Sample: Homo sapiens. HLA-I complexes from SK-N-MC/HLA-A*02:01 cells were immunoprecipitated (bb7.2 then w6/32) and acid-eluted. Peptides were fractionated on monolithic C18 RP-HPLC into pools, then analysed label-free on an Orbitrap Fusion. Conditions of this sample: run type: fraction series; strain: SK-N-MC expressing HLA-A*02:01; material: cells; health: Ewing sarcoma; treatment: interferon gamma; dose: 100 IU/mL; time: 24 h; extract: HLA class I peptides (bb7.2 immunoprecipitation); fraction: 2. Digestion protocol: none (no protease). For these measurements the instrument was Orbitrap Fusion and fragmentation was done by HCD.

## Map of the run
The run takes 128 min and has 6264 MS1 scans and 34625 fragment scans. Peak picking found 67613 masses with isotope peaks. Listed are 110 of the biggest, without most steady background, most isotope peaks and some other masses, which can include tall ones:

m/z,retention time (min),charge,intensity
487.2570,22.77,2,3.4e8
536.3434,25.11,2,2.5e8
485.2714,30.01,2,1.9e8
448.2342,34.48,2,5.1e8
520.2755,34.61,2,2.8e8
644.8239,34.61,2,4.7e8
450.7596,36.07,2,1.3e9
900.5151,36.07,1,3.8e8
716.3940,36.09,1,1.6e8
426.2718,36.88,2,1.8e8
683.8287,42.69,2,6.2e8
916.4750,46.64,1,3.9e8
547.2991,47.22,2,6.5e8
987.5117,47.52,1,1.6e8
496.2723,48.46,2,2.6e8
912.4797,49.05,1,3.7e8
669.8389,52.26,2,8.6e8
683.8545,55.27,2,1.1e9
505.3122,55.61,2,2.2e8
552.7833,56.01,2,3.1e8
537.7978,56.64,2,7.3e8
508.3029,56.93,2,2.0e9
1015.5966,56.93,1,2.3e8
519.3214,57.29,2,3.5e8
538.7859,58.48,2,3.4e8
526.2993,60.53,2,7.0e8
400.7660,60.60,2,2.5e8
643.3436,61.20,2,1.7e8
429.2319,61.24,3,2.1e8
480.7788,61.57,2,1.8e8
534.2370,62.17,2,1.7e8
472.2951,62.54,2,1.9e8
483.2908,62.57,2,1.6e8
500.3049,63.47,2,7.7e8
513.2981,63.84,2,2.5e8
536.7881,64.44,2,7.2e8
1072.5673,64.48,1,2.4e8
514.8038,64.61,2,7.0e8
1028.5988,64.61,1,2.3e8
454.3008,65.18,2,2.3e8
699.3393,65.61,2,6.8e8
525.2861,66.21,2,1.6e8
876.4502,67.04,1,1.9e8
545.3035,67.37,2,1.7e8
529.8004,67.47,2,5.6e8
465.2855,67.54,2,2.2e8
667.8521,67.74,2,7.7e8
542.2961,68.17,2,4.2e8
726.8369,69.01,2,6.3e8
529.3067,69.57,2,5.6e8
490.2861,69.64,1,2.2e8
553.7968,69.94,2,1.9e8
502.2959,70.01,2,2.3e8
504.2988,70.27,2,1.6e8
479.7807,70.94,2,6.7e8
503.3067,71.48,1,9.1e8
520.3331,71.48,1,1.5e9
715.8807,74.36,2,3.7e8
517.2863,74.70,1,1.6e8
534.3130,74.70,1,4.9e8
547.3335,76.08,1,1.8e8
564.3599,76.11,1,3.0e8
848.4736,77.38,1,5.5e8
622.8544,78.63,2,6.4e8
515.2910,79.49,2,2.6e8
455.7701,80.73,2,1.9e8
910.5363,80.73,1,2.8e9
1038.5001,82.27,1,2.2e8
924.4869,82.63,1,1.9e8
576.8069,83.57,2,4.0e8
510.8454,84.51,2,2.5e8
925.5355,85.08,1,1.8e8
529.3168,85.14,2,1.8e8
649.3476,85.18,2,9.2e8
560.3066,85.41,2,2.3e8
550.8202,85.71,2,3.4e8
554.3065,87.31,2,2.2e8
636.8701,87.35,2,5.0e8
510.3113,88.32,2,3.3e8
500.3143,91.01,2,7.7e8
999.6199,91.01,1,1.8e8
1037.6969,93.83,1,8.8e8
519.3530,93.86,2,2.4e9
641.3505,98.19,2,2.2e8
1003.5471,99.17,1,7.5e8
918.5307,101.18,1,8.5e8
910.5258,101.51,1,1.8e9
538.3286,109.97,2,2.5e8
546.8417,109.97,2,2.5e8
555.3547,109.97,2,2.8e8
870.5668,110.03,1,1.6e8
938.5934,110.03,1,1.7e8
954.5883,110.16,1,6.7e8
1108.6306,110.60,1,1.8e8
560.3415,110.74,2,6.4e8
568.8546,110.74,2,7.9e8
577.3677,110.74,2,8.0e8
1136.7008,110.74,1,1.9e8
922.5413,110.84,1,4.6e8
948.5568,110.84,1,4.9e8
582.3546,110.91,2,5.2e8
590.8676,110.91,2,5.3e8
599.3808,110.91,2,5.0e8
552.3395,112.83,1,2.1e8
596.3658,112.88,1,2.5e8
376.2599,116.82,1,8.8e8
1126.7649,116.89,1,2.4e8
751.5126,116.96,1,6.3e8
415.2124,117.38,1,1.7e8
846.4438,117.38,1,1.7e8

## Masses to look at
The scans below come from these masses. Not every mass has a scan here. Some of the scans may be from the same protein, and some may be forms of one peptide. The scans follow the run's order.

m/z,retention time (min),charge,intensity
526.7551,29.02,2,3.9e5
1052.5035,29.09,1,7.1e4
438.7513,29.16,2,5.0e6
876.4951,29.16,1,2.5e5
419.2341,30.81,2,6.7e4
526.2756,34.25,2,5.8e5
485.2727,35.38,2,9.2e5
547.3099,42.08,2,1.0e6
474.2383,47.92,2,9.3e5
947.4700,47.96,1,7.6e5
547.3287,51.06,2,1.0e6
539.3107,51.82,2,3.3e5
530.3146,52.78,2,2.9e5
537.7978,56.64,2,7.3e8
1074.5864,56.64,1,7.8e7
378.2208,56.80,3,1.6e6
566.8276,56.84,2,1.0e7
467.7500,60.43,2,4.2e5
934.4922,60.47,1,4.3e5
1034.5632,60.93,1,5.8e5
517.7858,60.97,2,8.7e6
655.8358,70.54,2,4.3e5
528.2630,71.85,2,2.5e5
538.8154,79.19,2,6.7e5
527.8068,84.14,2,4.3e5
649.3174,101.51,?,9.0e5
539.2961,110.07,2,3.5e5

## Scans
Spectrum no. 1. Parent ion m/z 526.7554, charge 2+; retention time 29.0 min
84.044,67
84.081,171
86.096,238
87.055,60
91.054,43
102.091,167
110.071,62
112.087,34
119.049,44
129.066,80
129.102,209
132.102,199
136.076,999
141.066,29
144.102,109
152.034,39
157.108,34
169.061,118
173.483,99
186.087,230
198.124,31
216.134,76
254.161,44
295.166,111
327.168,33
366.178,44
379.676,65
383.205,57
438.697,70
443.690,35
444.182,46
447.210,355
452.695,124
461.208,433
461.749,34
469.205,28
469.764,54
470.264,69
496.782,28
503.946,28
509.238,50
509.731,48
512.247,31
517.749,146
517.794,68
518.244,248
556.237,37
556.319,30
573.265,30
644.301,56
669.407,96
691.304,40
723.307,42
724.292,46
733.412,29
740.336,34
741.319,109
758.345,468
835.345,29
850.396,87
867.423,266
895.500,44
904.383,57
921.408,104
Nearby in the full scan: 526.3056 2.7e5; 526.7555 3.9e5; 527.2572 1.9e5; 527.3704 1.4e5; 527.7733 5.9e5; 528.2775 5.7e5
Fragment annotation:
| m/z | ion |
|---|---|
| 132.102 | y1 +L |
| 295.166 | y2 +Y |
| 867.423 | y7 |
| 186.087 | b2 +GQ |
| 644.301 | b6 |
| 758.345 | b7 +N |
| 379.676 | b7^2 |
| 921.408 | b8 +Y |
| 461.208 | b8^2 |
| 850.396 | y7-17 |
| 169.061 | b2-17 |
| 383.205 | b4-18 |
| 512.247 | b5-18 |
| 740.336 | b7-18 |
| 741.319 | b7-17 |
| 904.383 | b8-17 |
| 452.695 | b8-17^2 |
| 517.749 | precursor-18^2 |
| 518.244 | precursor-17^2 |
| 198.124 | SK-18 internal |
| 216.134 | SK internal |
| 84.044 | E-18 immonium |
| 84.081 | K-17 immonium |
| 86.096 | L/I immonium |
| 87.055 | N immonium |
| 136.076 | Y immonium |
What it could be:
#1 GQSKENNYL	high, 99%
Protein: Nucleolar and spindle-associated protein 1 (NUSAP1, Q9BXS6)

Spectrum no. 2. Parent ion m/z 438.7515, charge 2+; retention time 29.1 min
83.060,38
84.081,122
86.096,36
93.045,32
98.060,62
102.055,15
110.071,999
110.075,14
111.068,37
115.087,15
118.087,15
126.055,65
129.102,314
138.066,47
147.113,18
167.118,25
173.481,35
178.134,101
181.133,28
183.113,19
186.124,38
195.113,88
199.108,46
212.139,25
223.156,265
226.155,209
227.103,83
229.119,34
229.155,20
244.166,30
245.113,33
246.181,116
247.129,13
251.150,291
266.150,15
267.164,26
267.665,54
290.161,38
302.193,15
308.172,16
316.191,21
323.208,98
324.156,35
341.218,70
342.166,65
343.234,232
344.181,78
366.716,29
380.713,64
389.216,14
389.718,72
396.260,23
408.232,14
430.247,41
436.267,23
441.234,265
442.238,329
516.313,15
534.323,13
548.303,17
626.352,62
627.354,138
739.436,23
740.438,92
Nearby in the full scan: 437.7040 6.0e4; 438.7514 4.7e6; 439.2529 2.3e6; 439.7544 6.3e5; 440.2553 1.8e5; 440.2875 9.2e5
Fragment annotation:
| m/z | ion |
|---|---|
| 118.087 | y1 +V |
| 247.129 | y2 +E |
| 344.181 | y3 +P |
| 441.234 | y4 +P |
| 626.352 | y6 +GK |
| 739.436 | y7 +L |
| 251.150 | b2 +HL |
| 308.172 | b3 +G |
| 436.267 | b4 +K |
| 267.164 | b5^2 +P |
| 229.119 | y2-18 |
| 290.161 | b3-18 |
| 223.156 | a2 |
| 167.118 | PP-28 internal |
| 186.124 | GK internal |
| 195.113 | PP internal |
| 199.108 | PE-28 internal |
| 226.155 | KP internal |
| 227.103 | PE internal |
| 323.208 | KPP internal |
| 324.156 | PPE internal |
| 396.260 | LGKP internal |
| 84.081 | K-17 immonium |
| 86.096 | L/I immonium |
| 102.055 | E immonium |
| 110.071 | H immonium |
What it could be:
#1 HLGKPPEV	high, 99%
Protein: Coatomer subunit epsilon (COPE, O14579)

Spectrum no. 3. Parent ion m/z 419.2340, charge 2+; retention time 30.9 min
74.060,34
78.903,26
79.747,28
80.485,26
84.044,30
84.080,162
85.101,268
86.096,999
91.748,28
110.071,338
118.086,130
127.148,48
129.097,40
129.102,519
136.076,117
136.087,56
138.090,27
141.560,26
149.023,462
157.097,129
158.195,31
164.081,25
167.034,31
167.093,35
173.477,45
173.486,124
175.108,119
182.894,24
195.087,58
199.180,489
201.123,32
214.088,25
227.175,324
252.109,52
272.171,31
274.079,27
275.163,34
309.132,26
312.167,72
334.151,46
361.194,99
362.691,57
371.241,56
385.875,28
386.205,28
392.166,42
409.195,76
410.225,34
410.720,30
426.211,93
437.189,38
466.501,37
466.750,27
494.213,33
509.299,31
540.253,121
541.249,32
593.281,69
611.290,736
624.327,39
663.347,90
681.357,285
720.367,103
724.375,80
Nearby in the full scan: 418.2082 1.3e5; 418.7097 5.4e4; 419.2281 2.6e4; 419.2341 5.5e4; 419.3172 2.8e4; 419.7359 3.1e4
Fragment annotation:
| m/z | ion |
|---|---|
| 118.086 | y1 +V |
| 175.108 | y2 +G |
| 312.167 | y3 +H |
| 426.211 | y5 +GG |
| 540.253 | y6 +N |
| 611.290 | y7 +A |
| 724.375 | y8 +L |
| 362.691 | y8^2 |
| 227.175 | b2 +LL |
| 157.097 | y2-18 |
| 199.180 | a2 |
| 410.225 | precursor-18^2 |
| 410.720 | precursor-17^2 |
| 167.093 | GH-28 internal |
| 195.087 | GH internal |
| 252.109 | GGH internal |
| 309.132 | GGHG internal |
| 86.096 | L/I immonium |
| 110.071 | H immonium |
What it could be:
#1 LLANGGHGV	high, 99%
Protein: Microtubule-associated protein 4 (MAP4, P27816)

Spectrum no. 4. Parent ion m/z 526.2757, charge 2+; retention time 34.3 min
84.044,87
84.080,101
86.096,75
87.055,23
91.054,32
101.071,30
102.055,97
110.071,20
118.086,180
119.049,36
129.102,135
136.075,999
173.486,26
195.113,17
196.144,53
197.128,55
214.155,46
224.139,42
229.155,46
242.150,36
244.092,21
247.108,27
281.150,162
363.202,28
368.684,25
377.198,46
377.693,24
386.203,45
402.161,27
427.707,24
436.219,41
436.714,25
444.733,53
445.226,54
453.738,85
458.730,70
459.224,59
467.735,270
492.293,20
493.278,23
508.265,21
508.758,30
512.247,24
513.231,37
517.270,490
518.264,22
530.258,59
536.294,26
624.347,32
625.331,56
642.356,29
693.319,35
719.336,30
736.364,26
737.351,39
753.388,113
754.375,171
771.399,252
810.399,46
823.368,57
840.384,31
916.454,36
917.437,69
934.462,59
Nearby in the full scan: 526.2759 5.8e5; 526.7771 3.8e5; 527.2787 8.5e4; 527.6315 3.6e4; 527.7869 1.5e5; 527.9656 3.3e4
Fragment annotation:
| m/z | ion |
|---|---|
| 118.086 | y1 +V |
| 281.150 | y2 +Y |
| 810.399 | y7 |
| 242.150 | b2 +QL |
| 642.356 | b6 |
| 771.399 | b7 +E |
| 386.203 | b7^2 |
| 934.462 | b8 +Y |
| 467.735 | b8^2 |
| 224.139 | b2-18 |
| 624.347 | b6-18 |
| 625.331 | b6-17 |
| 753.388 | b7-18 |
| 754.375 | b7-17 |
| 377.198 | b7-18^2 |
| 377.693 | b7-17^2 |
| 916.454 | b8-18 |
| 917.437 | b8-17 |
| 458.730 | b8-18^2 |
| 459.224 | b8-17^2 |
| 101.071 | a1 |
| 214.155 | a2 |
| 517.270 | precursor-18^2 |
| 244.092 | NE internal |
| 402.161 | GTNE internal |
| 84.044 | E-18 immonium |
| 84.080 | K-17 immonium |
| 86.096 | L/I immonium |
| 87.055 | N immonium |
| 102.055 | E immonium |
| 136.075 | Y immonium |
What it could be:
#1 QLKGTNEYV	high, 98%
Protein: Protocadherin Fat 4 (FAT4, Q6V0I7)

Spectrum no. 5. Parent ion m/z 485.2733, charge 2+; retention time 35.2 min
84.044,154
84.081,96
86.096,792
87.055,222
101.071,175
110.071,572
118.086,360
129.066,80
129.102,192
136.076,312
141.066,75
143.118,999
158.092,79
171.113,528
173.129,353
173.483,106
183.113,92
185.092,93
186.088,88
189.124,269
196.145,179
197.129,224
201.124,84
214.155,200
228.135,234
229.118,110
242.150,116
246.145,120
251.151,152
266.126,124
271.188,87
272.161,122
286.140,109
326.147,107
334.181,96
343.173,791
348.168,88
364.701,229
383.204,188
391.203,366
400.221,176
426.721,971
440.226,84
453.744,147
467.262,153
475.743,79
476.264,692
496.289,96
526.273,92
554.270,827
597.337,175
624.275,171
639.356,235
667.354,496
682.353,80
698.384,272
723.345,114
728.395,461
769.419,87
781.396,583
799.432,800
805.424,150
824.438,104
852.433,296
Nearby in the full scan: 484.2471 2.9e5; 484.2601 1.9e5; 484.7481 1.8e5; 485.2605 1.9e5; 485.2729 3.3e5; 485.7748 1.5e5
Fragment annotation:
| m/z | ion |
|---|---|
| 118.086 | y1 +V |
| 246.145 | y2 +Q |
| 383.204 | y3 +H |
| 496.289 | y4 +L |
| 597.337 | y5 +T |
| 698.384 | y6 +T |
| 799.432 | y7 +T |
| 400.221 | y7^2 |
| 171.113 | b2 +AV |
| 272.161 | b3 +T |
| 228.135 | y2-18 |
| 229.118 | y2-17 |
| 143.118 | a2 |
| 476.264 | precursor-18^2 |
| 84.044 | Q-17 immonium |
| 86.096 | L/I immonium |
| 101.071 | Q immonium |
| 110.071 | H immonium |
What it could be:
#1 AVTTTLHQV	high, 99%
Protein: Anaphase-promoting complex subunit 2 (ANAPC2, Q9UJX6)

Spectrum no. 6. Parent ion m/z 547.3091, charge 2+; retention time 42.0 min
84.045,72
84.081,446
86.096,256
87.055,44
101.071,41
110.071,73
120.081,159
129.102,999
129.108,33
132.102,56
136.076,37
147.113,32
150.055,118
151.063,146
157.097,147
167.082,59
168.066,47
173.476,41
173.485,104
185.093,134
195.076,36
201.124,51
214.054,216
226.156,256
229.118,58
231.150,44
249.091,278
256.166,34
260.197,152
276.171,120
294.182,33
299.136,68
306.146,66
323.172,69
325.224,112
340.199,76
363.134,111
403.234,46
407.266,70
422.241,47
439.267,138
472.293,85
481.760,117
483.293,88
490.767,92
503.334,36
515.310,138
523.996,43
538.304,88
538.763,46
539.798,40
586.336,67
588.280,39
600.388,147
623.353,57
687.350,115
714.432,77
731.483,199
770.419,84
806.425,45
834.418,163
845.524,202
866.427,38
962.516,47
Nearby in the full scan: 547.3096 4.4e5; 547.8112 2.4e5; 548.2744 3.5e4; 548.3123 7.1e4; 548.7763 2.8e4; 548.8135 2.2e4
Fragment annotation:
| m/z | ion |
|---|---|
| 132.102 | y1 +L |
| 260.197 | y2 +K |
| 407.266 | y3 +F |
| 731.483 | y6 +PKV |
| 845.524 | y7 +N |
| 249.091 | b2 +TM[+15.9949] |
| 363.134 | b3 +N |
| 588.280 | b5 +PK |
| 687.350 | b6 +V |
| 834.418 | b7 +F |
| 962.516 | b8 +K |
| 481.760 | b8^2 |
| 185.093 | b2-64 |
| 299.136 | b3-64 |
| 623.353 | b6-64 |
| 770.419 | b7-64 |
| 806.425 | a7 |
| 515.310 | precursor-64^2 |
| 538.304 | precursor-18^2 |
| 325.224 | PKV internal |
| 340.199 | NPK internal |
| 439.267 | NPKV internal |
| 472.293 | PKVF internal |
| 503.334 | KVFK internal |
| 600.388 | PKVFK internal |
| 84.081 | K-17 immonium |
| 86.096 | L/I immonium |
| 87.055 | N immonium |
| 120.081 | F immonium |
What it could be:
#1 TM[+15.9949]NPKVFKL	high, 99%
Protein: Ectodysplasin-A (EDA, Q92838)

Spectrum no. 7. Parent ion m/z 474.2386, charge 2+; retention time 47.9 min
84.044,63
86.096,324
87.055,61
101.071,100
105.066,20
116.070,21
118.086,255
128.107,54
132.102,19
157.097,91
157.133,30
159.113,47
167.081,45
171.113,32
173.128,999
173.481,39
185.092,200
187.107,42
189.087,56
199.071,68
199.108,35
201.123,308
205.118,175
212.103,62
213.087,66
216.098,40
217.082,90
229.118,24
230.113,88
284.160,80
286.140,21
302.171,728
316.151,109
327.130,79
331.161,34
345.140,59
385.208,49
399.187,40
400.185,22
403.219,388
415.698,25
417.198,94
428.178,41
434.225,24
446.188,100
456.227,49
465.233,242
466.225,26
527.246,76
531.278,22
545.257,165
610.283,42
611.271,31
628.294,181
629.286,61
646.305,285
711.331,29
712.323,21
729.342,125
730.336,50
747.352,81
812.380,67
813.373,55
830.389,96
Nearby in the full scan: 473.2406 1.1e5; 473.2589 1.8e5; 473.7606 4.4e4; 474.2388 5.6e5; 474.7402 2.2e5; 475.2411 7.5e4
Fragment annotation:
| m/z | ion |
|---|---|
| 118.086 | y1 +V |
| 205.118 | y2 +S |
| 302.171 | y3 +P |
| 403.219 | y4 +T |
| 531.278 | y5 +Q |
| 747.352 | y7 +DT |
| 201.123 | b2 +SI |
| 316.151 | b3 +D |
| 417.198 | b4 +T |
| 545.257 | b5 +Q |
| 646.305 | b6 +T |
| 830.389 | b8 +PS |
| 187.107 | y2-18 |
| 284.160 | y3-18 |
| 385.208 | y4-18 |
| 729.342 | y7-18 |
| 399.187 | b4-18 |
| 527.246 | b5-18 |
| 628.294 | b6-18 |
| 812.380 | b8-18 |
| 173.128 | a2 |
| 465.233 | precursor-18^2 |
| 157.097 | PS-28 internal |
| 167.081 | PS-18 internal |
| 171.113 | TP-28 internal |
| 185.092 | PS internal |
| 189.087 | DT-28 internal |
| 199.071 | DT-18 internal |
| 199.108 | TP internal |
| 212.103 | TQ-18 internal |
| 217.082 | DT internal |
| 229.118 | ID internal |
| 230.113 | TQ internal |
| 286.140 | TPS internal |
| 327.130 | DTQ-18 internal |
| 331.161 | TQT internal |
| 345.140 | DTQ internal |
| 446.188 | DTQT internal |
| 84.044 | Q-17 immonium |
| 86.096 | L/I immonium |
| 101.071 | Q immonium |
What it could be:
#1 SIDTQTPSV	high, 99%
Protein: Glucocorticoid-induced transcript 1 protein (GLCCI1, Q86VQ1)

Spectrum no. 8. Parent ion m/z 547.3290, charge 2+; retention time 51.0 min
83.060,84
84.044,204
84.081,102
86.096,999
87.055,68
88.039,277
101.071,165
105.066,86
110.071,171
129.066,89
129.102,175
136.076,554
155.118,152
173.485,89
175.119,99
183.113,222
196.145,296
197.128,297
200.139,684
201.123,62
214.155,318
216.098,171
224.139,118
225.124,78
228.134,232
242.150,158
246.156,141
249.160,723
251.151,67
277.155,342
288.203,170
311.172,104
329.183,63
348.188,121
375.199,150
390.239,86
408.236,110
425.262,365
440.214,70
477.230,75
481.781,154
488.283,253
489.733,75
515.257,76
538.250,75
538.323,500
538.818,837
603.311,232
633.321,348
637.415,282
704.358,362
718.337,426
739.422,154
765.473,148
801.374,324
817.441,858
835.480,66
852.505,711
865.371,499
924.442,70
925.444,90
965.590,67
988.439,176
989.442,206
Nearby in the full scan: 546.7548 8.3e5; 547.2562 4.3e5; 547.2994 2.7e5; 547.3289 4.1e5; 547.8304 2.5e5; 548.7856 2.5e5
Fragment annotation:
| m/z | ion |
|---|---|
| 288.203 | y2 +RL |
| 425.262 | y3 +H |
| 637.415 | y5 +VL |
| 765.473 | y6 +Q |
| 852.505 | y7 +S |
| 965.590 | y8 +L |
| 242.150 | b2 +QL |
| 329.183 | b3 +S |
| 481.781 | b8^2 |
| 408.236 | y3-17 |
| 835.480 | y7-17 |
| 224.139 | b2-18 |
| 225.124 | b2-17 |
| 311.172 | b3-18 |
| 440.214 | b4-17 |
| 101.071 | a1 |
| 214.155 | a2 |
| 538.323 | precursor-18^2 |
| 538.818 | precursor-17^2 |
| 84.044 | Q-17 immonium |
| 86.096 | L/I immonium |
| 110.071 | H immonium |
What it could be:
#1 QLSQVLHRL	high, 99%
Protein: Anaphase-promoting complex subunit 2 (ANAPC2, Q9UJX6)
Probably co-isolated: NLM[+15.9949]DDIERA [z=2] - b2 228.134, y2 246.156, y3 375.199, y4 488.283, y5 603.311, y6 718.337, y7 865.371

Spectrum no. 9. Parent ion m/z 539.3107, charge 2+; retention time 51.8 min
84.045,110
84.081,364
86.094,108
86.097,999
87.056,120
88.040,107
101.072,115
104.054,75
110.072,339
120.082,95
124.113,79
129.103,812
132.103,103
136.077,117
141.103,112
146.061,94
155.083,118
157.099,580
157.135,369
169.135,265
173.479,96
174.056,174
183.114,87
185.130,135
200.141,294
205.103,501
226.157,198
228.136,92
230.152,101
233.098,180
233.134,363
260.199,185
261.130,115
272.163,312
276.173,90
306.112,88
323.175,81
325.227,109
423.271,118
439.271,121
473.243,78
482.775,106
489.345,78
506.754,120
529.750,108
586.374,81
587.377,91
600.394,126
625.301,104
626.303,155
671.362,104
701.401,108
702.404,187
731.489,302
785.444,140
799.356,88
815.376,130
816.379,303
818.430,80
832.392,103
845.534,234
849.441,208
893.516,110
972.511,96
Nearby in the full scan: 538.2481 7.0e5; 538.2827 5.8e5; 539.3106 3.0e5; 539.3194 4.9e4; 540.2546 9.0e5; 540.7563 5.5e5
Compared with scan 6, the neutral mass is about 16.00 Da lighter. The peaks in common include that scan's y1, y2, y6 and y7. Moved by the same mass: that scan's b2 to 233.098, b6 to 671.362, b7 to 818.430.
Fragment annotation:
| m/z | ion |
|---|---|
| 132.103 | y1 +L |
| 260.199 | y2 +K |
| 731.489 | y6 |
| 845.534 | y7 +N |
| 423.271 | y7^2 |
| 233.098 | b2 +TM |
| 671.362 | b6 |
| 818.430 | b7 +F |
| 205.103 | a2 |
| 325.227 | PKV internal |
| 439.271 | NPKV internal |
| 600.394 | PKVFK internal |
| 84.081 | K-17 immonium |
| 86.097 | L/I immonium |
| 87.056 | N immonium |
| 104.054 | M immonium |
| 120.082 | F immonium |
What it could be:
#1 TMNPKVFKL	high, 99%
Protein: Ectodysplasin-A (EDA, Q92838)

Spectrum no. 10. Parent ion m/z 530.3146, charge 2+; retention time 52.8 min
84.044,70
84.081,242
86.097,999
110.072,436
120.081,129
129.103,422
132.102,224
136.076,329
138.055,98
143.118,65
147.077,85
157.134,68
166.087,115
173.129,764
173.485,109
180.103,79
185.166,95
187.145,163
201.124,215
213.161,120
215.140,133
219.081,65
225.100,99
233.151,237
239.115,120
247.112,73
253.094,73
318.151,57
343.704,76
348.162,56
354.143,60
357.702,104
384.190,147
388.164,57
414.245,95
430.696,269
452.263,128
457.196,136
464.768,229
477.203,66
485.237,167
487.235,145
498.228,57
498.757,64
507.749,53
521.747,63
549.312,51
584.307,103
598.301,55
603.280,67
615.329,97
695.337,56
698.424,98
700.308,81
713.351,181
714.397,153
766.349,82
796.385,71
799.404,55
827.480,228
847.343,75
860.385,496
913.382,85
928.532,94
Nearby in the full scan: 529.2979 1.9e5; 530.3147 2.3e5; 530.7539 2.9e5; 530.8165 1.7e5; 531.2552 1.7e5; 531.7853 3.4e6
Fragment annotation:
| m/z | ion |
|---|---|
| 132.102 | y1 +I |
| 233.151 | y2 +T |
| 452.263 | b4 |
| 615.329 | b5 +Y |
| 714.397 | b6 +V |
| 357.702 | b6^2 |
| 827.480 | b7 +L |
| 414.245 | b7^2 |
| 928.532 | b8 +T |
| 464.768 | b8^2 |
| 215.140 | y2-18 |
| 598.301 | b5-17 |
| 388.164 | SHY internal |
| 487.235 | VSHY internal |
| 84.081 | K-17 immonium |
| 86.097 | L/I immonium |
| 110.072 | H immonium |
| 136.076 | Y immonium |
What it could be:
#1 KVSHYVLTI	high, 98%
Protein: Protocadherin Fat 4 (FAT4, Q6V0I7)

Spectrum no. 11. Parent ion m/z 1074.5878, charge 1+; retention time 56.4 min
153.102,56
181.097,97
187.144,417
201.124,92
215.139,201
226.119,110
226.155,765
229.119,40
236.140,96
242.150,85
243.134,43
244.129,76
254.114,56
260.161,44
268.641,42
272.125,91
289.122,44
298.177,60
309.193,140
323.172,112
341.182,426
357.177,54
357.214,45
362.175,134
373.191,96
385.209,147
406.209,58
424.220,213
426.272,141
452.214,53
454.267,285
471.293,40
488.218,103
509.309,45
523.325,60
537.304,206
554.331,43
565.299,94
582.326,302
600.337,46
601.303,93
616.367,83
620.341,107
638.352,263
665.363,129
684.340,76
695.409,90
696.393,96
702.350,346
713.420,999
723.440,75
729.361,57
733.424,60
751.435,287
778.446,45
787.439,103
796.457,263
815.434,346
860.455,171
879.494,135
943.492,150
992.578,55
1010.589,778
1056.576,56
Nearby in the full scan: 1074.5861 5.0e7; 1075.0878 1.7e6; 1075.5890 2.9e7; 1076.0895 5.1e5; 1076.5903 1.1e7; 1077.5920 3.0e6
Fragment annotation:
| m/z | ion |
|---|---|
| 260.161 | y2 +QL |
| 616.367 | y5 +KDI |
| 713.420 | y6 +P |
| 860.455 | y7 +M[+15.9949] |
| 215.139 | b2 +TI |
| 362.175 | b3 +M[+15.9949] |
| 702.350 | b6 +PKD |
| 815.434 | b7 +I |
| 943.492 | b8 +Q |
| 242.150 | y2-18 |
| 695.409 | y6-18 |
| 696.393 | y6-17 |
| 796.457 | y7-64 |
| 298.177 | b3-64 |
| 523.325 | b5-64 |
| 638.352 | b6-64 |
| 684.340 | b6-18 |
| 751.435 | b7-64 |
| 879.494 | b8-64 |
| 187.144 | a2 |
| 787.439 | a7 |
| 1010.589 | precursor-64 |
| 1056.576 | precursor-18 |
| 341.182 | PKD internal |
| 357.177 | DIQ internal |
| 357.214 | KDI internal |
| 373.191 | M[+15.9949]PK internal |
| 454.267 | PKDI internal |
| 488.218 | M[+15.9949]PKD internal |
| 582.326 | PKDIQ internal |
What it could be:
#1 TIM[+15.9949]PKDIQL	high, 99%
Protein: Histone H3.3 (H3-3A, P84243) (or a close relative)

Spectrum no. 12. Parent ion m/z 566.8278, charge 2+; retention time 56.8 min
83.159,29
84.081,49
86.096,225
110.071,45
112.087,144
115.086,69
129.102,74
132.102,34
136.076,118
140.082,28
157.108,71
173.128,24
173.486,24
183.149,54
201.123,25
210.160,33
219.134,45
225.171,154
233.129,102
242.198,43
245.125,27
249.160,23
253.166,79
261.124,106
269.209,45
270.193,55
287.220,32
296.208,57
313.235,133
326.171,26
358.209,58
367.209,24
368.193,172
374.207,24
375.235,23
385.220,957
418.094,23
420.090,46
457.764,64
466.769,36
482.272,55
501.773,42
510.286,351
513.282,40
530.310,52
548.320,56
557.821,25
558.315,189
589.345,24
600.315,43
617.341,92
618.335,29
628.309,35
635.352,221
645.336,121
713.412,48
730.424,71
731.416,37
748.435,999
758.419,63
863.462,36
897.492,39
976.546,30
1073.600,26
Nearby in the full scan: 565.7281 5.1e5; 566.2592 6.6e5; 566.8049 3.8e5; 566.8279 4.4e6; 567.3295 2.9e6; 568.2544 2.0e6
Fragment annotation:
| m/z | ion |
|---|---|
| 132.102 | y1 +L |
| 219.134 | y2 +S |
| 375.235 | y3 +R |
| 748.435 | y6 +PYL |
| 863.462 | y7 +D |
| 976.546 | y8 +L |
| 270.193 | b2 +RL |
| 385.220 | b3 +D |
| 482.272 | b4 +P |
| 645.336 | b5 +Y |
| 758.419 | b6 +L |
| 457.764 | b7^2 +R |
| 201.123 | y2-18 |
| 358.209 | y3-17 |
| 730.424 | y6-18 |
| 731.416 | y6-17 |
| 253.166 | b2-17 |
| 367.209 | b3-18 |
| 368.193 | b3-17 |
| 233.129 | b4-17^2 |
| 628.309 | b5-17 |
| 897.492 | b7-17 |
| 242.198 | a2 |
| 617.341 | a5 |
| 557.821 | precursor-18^2 |
| 558.315 | precursor-17^2 |
| 261.124 | PY internal |
| 326.171 | LDP internal |
| 374.207 | PYL internal |
| 530.310 | PYLR internal |
| 86.096 | L/I immonium |
| 112.087 | R-17 immonium |
| 136.076 | Y immonium |
What it could be:
#1 RLDPYLRSL	high, 99%
Protein: Anaphase-promoting complex subunit 2 (ANAPC2, Q9UJX6)

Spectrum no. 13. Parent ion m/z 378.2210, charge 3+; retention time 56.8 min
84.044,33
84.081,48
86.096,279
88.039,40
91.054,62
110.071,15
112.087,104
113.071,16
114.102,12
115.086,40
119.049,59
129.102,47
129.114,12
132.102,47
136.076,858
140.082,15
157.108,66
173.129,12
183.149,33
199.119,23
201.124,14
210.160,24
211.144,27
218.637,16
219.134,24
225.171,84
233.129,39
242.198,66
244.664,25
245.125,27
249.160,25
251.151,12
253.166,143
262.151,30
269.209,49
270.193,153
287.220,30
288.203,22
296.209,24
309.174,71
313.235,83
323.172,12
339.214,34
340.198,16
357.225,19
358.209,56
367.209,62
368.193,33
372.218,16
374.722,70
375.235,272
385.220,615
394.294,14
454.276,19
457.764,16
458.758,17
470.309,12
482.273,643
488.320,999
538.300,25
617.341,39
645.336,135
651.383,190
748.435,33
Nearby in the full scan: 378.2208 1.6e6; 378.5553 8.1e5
The same neutral mass as scan 12, at another charge and at about the same time. Shared peaks include that scan's b3, b4, b5, b7^2, y1, y2, y3 and y6.
Fragment annotation:
| m/z | ion |
|---|---|
| 132.102 | y1 +L |
| 219.134 | y2 +S |
| 375.235 | y3 +R |
| 488.320 | y4 +L |
| 244.664 | y4^2 |
| 651.383 | y5 +Y |
| 748.435 | y6 +P |
| 374.722 | y6^2 |
| 270.193 | b2 +RL |
| 385.220 | b3 +D |
| 482.273 | b4 +P |
| 645.336 | b5 +Y |
| 323.172 | b5^2 |
| 457.764 | b7^2 +LR |
| 201.124 | y2-18 |
| 358.209 | y3-17 |
| 470.309 | y4-18 |
| 253.166 | b2-17 |
| 367.209 | b3-18 |
| 368.193 | b3-17 |
| 233.129 | b4-17^2 |
| 129.114 | a1 |
| 242.198 | a2 |
| 357.225 | a3 |
| 454.276 | a4 |
| 617.341 | a5 |
| 372.218 | precursor-18^3 |
| 86.096 | L/I immonium |
| 88.039 | D immonium |
| 112.087 | R-17 immonium |
| 136.076 | Y immonium |
What it could be:
#1 RLDPYLRSL	high, 99%
Protein: Anaphase-promoting complex subunit 2 (ANAPC2, Q9UJX6)

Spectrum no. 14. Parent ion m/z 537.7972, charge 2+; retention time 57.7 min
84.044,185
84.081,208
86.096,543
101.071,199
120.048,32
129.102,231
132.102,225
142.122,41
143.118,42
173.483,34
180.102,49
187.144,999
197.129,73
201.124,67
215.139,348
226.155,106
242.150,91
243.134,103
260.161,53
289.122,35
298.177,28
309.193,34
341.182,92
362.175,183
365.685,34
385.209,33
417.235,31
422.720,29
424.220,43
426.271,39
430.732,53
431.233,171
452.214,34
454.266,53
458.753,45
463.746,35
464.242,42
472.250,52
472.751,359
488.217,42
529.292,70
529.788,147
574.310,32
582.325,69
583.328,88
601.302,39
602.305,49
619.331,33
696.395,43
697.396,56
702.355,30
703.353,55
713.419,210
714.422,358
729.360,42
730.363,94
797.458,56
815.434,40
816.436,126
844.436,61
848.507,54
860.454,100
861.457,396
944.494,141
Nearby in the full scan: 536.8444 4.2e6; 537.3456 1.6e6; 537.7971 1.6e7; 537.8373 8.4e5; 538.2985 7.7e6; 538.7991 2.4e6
Same neutral mass as scan 11, at another charge. The peaks in common include scan 11's b2, b3, b6, b7, y2, y6 and y7.
Fragment annotation:
| m/z | ion |
|---|---|
| 132.102 | y1 +L |
| 260.161 | y2 +Q |
| 713.419 | y6 |
| 860.454 | y7 +M[+15.9949] |
| 430.732 | y7^2 |
| 215.139 | b2 +TI |
| 362.175 | b3 +M[+15.9949] |
| 702.355 | b6 +PKD |
| 815.434 | b7 +I |
| 472.250 | b8^2 +Q |
| 242.150 | y2-18 |
| 243.134 | y2-17 |
| 696.395 | y6-17 |
| 197.129 | b2-18 |
| 298.177 | b3-64 |
| 187.144 | a2 |
| 226.155 | PK internal |
| 341.182 | PKD internal |
| 454.266 | PKDI internal |
| 488.217 | M[+15.9949]PKD internal |
| 582.325 | PKDIQ internal |
| 84.044 | Q-17 immonium |
| 84.081 | K-17 immonium |
| 86.096 | L/I immonium |
| 101.071 | Q immonium |
What it could be:
#1 TIM[+15.9949]PKDIQL	high, 99%
Protein: Histone H3.3 (H3-3A, P84243) (or a close relative)

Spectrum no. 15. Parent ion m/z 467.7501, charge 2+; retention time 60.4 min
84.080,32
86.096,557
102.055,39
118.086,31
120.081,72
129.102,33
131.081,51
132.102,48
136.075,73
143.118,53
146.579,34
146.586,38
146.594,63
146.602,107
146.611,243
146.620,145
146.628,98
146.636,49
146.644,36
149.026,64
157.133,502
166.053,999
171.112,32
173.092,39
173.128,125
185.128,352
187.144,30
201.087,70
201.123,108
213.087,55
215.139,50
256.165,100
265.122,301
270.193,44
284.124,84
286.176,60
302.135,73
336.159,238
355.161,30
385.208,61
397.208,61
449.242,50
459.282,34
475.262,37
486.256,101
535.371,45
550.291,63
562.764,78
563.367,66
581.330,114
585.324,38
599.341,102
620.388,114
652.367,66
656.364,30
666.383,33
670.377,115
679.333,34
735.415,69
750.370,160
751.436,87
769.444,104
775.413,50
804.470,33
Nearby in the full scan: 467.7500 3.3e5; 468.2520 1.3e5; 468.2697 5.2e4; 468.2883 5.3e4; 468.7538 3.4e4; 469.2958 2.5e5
Fragment annotation:
| m/z | ion |
|---|---|
| 166.053 | y1 +M[+15.9949] |
| 265.122 | y2 +V |
| 336.159 | y3 +A |
| 449.242 | y4 +I |
| 550.291 | y5 +T |
| 679.333 | y6 +E |
| 750.370 | y7 +A |
| 185.128 | b2 +AL |
| 256.165 | b3 +A |
| 385.208 | b4 +E |
| 486.256 | b5 +T |
| 599.341 | b6 +I |
| 670.377 | b7 +A |
| 769.444 | b8 +V |
| 201.123 | y2-64 |
| 581.330 | b6-18 |
| 652.367 | b7-18 |
| 751.436 | b8-18 |
| 157.133 | a2 |
| 143.118 | AV-28 internal |
| 171.112 | AV internal |
| 173.092 | AE-28 internal |
| 187.144 | TI-28 internal |
| 201.087 | AE internal |
| 215.139 | TI internal |
| 284.124 | AET-18 internal |
| 286.176 | TIA internal |
| 302.135 | AET internal |
| 86.096 | L/I immonium |
| 102.055 | E immonium |
What it could be:
#1 ALAETIAVM[+15.9949]	high, 99%
Protein: Protein TALPID3 (KIAA0586, Q9BVV6)

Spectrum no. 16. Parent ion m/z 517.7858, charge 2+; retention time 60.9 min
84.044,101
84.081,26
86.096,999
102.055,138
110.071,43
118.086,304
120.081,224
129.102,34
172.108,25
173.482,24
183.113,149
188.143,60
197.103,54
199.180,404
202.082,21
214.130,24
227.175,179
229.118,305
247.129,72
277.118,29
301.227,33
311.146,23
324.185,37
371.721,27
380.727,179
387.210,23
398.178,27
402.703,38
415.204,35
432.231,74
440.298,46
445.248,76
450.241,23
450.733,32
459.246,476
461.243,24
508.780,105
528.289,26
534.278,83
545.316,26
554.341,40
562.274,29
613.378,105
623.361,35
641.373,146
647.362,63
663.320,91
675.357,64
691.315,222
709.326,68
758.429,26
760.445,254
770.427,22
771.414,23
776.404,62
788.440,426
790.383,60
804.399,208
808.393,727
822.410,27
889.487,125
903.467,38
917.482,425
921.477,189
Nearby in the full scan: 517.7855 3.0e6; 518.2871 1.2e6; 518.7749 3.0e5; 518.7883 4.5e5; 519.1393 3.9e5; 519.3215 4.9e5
Fragment annotation:
| m/z | ion |
|---|---|
| 118.086 | y1 +V |
| 247.129 | y2 +E |
| 808.393 | y7 |
| 921.477 | y8 +L |
| 461.243 | y8^2 |
| 227.175 | b2 +LL |
| 440.298 | b4 +GR |
| 554.341 | b5 +N |
| 641.373 | b6 +S |
| 788.440 | b7 +F |
| 917.482 | b8 +E |
| 459.246 | b8^2 |
| 229.118 | y2-18 |
| 790.383 | y7-18 |
| 903.467 | y8-18 |
| 623.361 | b6-18 |
| 770.427 | b7-18 |
| 771.414 | b7-17 |
| 450.241 | b8-18^2 |
| 450.733 | b8-17^2 |
| 199.180 | a2 |
| 613.378 | a6 |
| 760.445 | a7 |
| 889.487 | a8 |
| 508.780 | precursor-18^2 |
| 202.082 | NS internal |
| 214.130 | GR internal |
| 277.118 | FE internal |
| 415.204 | GRNS internal |
| 84.044 | E-18 immonium |
| 86.096 | L/I immonium |
| 102.055 | E immonium |
| 120.081 | F immonium |
What it could be:
#1 LLGRNSFEV	high, 99%
Protein: Cellular tumor antigen p53 (TP53, P04637)

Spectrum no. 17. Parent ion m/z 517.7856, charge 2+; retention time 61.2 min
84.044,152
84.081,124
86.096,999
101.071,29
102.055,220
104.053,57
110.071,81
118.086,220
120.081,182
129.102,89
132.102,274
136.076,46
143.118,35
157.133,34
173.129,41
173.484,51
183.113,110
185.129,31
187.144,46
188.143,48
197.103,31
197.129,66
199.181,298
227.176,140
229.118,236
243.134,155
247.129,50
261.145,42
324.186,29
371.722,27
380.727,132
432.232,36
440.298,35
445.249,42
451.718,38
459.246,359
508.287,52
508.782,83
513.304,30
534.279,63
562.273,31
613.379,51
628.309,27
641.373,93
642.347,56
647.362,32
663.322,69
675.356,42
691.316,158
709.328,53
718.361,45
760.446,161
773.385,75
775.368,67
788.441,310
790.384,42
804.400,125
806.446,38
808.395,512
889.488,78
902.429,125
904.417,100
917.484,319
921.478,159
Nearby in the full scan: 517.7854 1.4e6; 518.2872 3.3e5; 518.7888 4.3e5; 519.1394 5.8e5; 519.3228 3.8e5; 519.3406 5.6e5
The same precursor as scan 16 and at about the same time. Shared peaks include that scan's b6, b7, b8, b8^2, y1, y2, y7 and y8.
Fragment annotation:
| m/z | ion |
|---|---|
| 118.086 | y1 +V |
| 247.129 | y2 +E |
| 808.395 | y7 |
| 921.478 | y8 +L |
| 227.176 | b2 +LL |
| 440.298 | b4 +GR |
| 641.373 | b6 +NS |
| 788.441 | b7 +F |
| 917.484 | b8 +E |
| 459.246 | b8^2 |
| 229.118 | y2-18 |
| 790.384 | y7-18 |
| 199.181 | a2 |
| 613.379 | a6 |
| 760.446 | a7 |
| 889.488 | a8 |
| 508.782 | precursor-18^2 |
| 84.044 | E-18 immonium |
| 86.096 | L/I immonium |
| 102.055 | E immonium |
| 120.081 | F immonium |
What it could be:
#1 LLGRNSFEV	high, 98%
Protein: Cellular tumor antigen p53 (TP53, P04637)

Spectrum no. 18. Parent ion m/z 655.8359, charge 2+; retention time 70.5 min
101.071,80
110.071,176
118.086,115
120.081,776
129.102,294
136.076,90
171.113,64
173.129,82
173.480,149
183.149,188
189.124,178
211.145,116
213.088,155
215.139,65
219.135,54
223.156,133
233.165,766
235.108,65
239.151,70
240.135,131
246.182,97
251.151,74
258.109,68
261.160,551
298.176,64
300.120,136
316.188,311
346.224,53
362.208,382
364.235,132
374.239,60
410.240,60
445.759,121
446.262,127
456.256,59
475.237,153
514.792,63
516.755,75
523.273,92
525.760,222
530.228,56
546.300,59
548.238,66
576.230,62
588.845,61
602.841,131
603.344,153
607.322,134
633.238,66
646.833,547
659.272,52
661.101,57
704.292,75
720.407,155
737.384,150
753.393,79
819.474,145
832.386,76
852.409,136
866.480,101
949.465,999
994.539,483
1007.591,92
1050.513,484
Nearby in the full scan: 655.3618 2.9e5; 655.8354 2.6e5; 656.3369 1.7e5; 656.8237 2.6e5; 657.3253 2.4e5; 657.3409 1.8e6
Fragment annotation:
| m/z | ion |
|---|---|
| 118.086 | y1 +V |
| 246.182 | y2 +K |
| 374.239 | y3 +Q |
| 737.384 | y6 +SFE |
| 852.409 | y7 +D |
| 949.465 | y8 +P |
| 475.237 | y8^2 |
| 1050.513 | y9 +T |
| 525.760 | y9^2 |
| 261.160 | b2 +FL |
| 362.208 | b3 +T |
| 516.755 | y9-18^2 |
| 233.165 | a2 |
| 646.833 | precursor-18^2 |
| 213.088 | PD internal |
| 215.139 | LT internal |
| 235.108 | SF internal |
| 258.109 | EQ internal |
| 300.120 | PDS internal |
| 576.230 | PDSFE internal |
| 704.292 | PDSFEQ internal |
| 101.071 | Q immonium |
| 120.081 | F immonium |
What it could be:
#1 FLTPDSFEQKV	high, 99%
Protein: Alpha-parvin (PARVA, Q9NVD7)

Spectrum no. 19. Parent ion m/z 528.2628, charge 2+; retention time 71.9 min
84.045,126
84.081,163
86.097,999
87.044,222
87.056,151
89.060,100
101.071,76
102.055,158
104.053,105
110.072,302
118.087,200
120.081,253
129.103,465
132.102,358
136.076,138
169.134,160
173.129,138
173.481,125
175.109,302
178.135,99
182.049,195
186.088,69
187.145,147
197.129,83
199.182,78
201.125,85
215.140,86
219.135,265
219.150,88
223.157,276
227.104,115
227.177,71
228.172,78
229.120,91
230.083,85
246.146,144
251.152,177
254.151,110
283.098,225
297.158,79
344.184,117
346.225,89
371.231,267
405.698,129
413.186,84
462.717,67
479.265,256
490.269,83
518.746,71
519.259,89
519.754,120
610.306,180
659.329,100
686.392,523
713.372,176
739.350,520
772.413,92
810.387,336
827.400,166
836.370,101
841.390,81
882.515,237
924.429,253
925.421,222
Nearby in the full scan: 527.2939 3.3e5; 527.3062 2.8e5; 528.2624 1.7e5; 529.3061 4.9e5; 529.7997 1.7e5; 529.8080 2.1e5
Fragment annotation:
| m/z | ion |
|---|---|
| 132.102 | y1 +L |
| 246.146 | y2 +N |
| 251.152 | b2 +HI |
| 479.265 | b4 +LD |
| 610.306 | b5 +M |
| 739.350 | b6 +E |
| 810.387 | b7 +A |
| 405.698 | b7^2 |
| 924.429 | b8 +N |
| 462.717 | b8^2 |
| 229.120 | y2-17 |
| 346.225 | b3-18 |
| 223.157 | a2 |
| 519.259 | precursor-18^2 |
| 519.754 | precursor-17^2 |
| 84.045 | E-18 immonium |
| 86.097 | L/I immonium |
| 87.056 | N immonium |
| 102.055 | E immonium |
| 104.053 | M immonium |
| 110.072 | H immonium |
What it could be:
#1 HILDMEANL	high, 99%
Protein: Macrophage scavenger receptor types I and II (MSR1, P21757)

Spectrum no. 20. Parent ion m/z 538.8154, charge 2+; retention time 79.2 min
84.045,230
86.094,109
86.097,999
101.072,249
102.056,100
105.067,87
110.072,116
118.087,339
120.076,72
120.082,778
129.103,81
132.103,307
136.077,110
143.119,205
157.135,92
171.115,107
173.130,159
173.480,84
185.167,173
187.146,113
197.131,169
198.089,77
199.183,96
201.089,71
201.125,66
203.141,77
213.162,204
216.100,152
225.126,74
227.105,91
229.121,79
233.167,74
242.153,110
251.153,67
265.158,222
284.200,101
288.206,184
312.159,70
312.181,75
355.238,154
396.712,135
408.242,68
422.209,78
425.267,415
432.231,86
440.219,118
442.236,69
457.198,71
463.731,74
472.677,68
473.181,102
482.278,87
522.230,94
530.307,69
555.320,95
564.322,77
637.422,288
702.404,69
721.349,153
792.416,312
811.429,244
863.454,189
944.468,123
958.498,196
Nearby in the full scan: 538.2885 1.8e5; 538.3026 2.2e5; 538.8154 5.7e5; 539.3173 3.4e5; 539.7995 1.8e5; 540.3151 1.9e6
Compared with scan 8, the neutral mass is about 17.03 Da lighter. Recurring here: scan 8's y2, y3 and y5. Shifted by that mass: that scan's b2 to 225.126, b3 to 312.159.
Fragment annotation:
| m/z | ion |
|---|---|
| 132.103 | y1 +L |
| 288.206 | y2 +R |
| 425.267 | y3 +H |
| 637.422 | y5 +VL |
| 225.126 | b2 +[-17.0265]-QL |
| 312.159 | b3 +S |
| 440.219 | b4 +Q |
| 408.242 | y3-17 |
| 422.209 | b4-18 |
| 84.045 | a1 |
| 197.131 | a2 |
| 530.307 | precursor-17^2 |
| 86.097 | L/I immonium |
| 101.072 | Q immonium |
| 110.072 | H immonium |
What it could be:
#1 [-17.0265]-QLSQVLHRL	high, 99%
Protein: Anaphase-promoting complex subunit 2 (ANAPC2, Q9UJX6)

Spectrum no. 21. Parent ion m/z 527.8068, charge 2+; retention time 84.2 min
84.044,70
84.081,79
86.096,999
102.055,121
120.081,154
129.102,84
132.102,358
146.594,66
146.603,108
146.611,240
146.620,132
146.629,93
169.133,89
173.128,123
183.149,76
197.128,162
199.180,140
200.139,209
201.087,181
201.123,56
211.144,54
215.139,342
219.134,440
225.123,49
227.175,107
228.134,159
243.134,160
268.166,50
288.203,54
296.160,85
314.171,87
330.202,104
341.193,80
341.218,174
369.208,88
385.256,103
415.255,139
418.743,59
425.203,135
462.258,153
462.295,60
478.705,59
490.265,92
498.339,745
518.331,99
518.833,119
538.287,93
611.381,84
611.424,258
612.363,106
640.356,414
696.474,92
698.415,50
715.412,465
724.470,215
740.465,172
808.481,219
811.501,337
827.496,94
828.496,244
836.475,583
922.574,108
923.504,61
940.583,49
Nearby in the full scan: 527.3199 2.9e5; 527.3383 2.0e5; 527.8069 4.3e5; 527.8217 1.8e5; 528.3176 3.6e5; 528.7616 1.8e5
Fragment annotation:
| m/z | ion |
|---|---|
| 132.102 | y1 +L |
| 219.134 | y2 +S |
| 415.255 | y4 +PV |
| 341.193 | b3 +SPR |
| 640.356 | b5 +WL |
| 369.208 | b6^2 +P |
| 836.475 | b7 +V |
| 418.743 | b7^2 |
| 923.504 | b8 +S |
| 462.258 | b8^2 |
| 201.123 | y2-18 |
| 612.363 | a5 |
| 808.481 | a7 |
| 86.096 | L/I immonium |
What it could be:
#1 SPRWLPVSL	fairly high, 85%
Protein: BTB/POZ domain-containing protein 17 (BTBD17, A6NE02)
Probably co-isolated: NLLPKPFNL [z=2] - b2 228.134, b3 341.218, y4 490.265, y6 715.412, y7 828.496

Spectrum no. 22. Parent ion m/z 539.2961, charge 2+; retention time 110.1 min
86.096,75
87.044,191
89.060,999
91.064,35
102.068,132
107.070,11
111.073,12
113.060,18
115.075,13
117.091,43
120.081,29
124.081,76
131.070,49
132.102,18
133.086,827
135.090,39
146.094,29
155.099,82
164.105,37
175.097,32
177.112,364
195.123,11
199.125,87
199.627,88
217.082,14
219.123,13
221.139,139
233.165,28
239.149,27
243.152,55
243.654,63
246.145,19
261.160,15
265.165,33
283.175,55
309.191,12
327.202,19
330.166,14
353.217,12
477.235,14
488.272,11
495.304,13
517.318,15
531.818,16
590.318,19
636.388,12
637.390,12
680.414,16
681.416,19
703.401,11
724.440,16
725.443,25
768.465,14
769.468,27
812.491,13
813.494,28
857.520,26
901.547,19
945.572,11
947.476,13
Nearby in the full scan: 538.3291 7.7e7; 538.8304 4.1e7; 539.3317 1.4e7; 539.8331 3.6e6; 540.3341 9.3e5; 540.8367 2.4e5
Fragment annotation:
| m/z | ion |
|---|---|
| 132.102 | y1 +L |
| 246.145 | y2 +N |
| 488.272 | y4 +LE |
| 261.160 | b2 +FI |
| 477.235 | b4 +SE |
| 590.318 | b5 +I |
| 703.401 | b6 +L |
| 243.152 | b2-18 |
| 233.165 | a2 |
| 86.096 | L/I immonium |
| 120.081 | F immonium |
What it could be:
#1 FISEILENL	fairly high, 90%
Protein: Protocadherin Fat 4 (FAT4, Q6V0I7)

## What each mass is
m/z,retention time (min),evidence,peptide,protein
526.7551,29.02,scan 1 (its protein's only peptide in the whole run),GQSKENNYL,NUSAP1 (rests on one peptide)
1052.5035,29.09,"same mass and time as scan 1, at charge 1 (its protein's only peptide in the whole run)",GQSKENNYL,NUSAP1 (rests on one peptide)
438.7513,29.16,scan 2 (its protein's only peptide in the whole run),HLGKPPEV,COPE (rests on one peptide)
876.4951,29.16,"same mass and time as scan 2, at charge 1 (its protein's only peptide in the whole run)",HLGKPPEV,COPE (rests on one peptide)
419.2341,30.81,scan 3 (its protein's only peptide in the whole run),LLANGGHGV,MAP4 (rests on one peptide)
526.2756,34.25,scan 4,QLKGTNEYV,FAT4
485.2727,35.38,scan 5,AVTTTLHQV,ANAPC2
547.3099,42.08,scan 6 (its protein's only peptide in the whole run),TM[+15.9949]NPKVFKL,EDA (rests on one peptide)
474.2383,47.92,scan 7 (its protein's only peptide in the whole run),SIDTQTPSV,GLCCI1 (rests on one peptide)
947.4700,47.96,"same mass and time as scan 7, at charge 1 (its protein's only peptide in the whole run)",SIDTQTPSV,GLCCI1 (rests on one peptide)
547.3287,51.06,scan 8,QLSQVLHRL,ANAPC2
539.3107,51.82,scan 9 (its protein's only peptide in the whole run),TMNPKVFKL,EDA (rests on one peptide)
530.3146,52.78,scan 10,KVSHYVLTI,FAT4
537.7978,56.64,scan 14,TIM[+15.9949]PKDIQL,H3-3A (or a close relative)
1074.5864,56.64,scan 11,TIM[+15.9949]PKDIQL,H3-3A (or a close relative)
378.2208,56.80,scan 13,RLDPYLRSL,ANAPC2
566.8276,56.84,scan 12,RLDPYLRSL,ANAPC2
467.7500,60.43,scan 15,ALAETIAVM[+15.9949],KIAA0586
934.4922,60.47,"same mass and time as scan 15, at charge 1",ALAETIAVM[+15.9949],KIAA0586
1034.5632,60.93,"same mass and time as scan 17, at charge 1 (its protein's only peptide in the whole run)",LLGRNSFEV,TP53 (rests on one peptide)
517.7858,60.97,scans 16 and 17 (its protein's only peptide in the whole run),LLGRNSFEV,TP53 (rests on one peptide)
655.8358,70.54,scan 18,FLTPDSFEQKV,PARVA
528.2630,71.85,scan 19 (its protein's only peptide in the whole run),HILDMEANL,MSR1 (rests on one peptide)
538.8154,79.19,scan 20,[-17.0265]-QLSQVLHRL,ANAPC2
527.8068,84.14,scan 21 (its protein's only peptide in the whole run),SPRWLPVSL,BTBD17 (rests on one peptide)
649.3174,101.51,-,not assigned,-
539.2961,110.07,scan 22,FISEILENL,FAT4

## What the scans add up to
- Scans 4, 10 and 22: 3 peptides of Protocadherin Fat 4 (FAT4, Q6V0I7). These scans cover residues 2674-2682, 2735-2743 and 3287-3295 of its 4981 residues.
- Scans 5, 8, 12, 13 and 20: 3 peptides of Anaphase-promoting complex subunit 2 (ANAPC2, Q9UJX6). These scans cover residues 121-129, 242-250 and 260-268 of its 822 residues.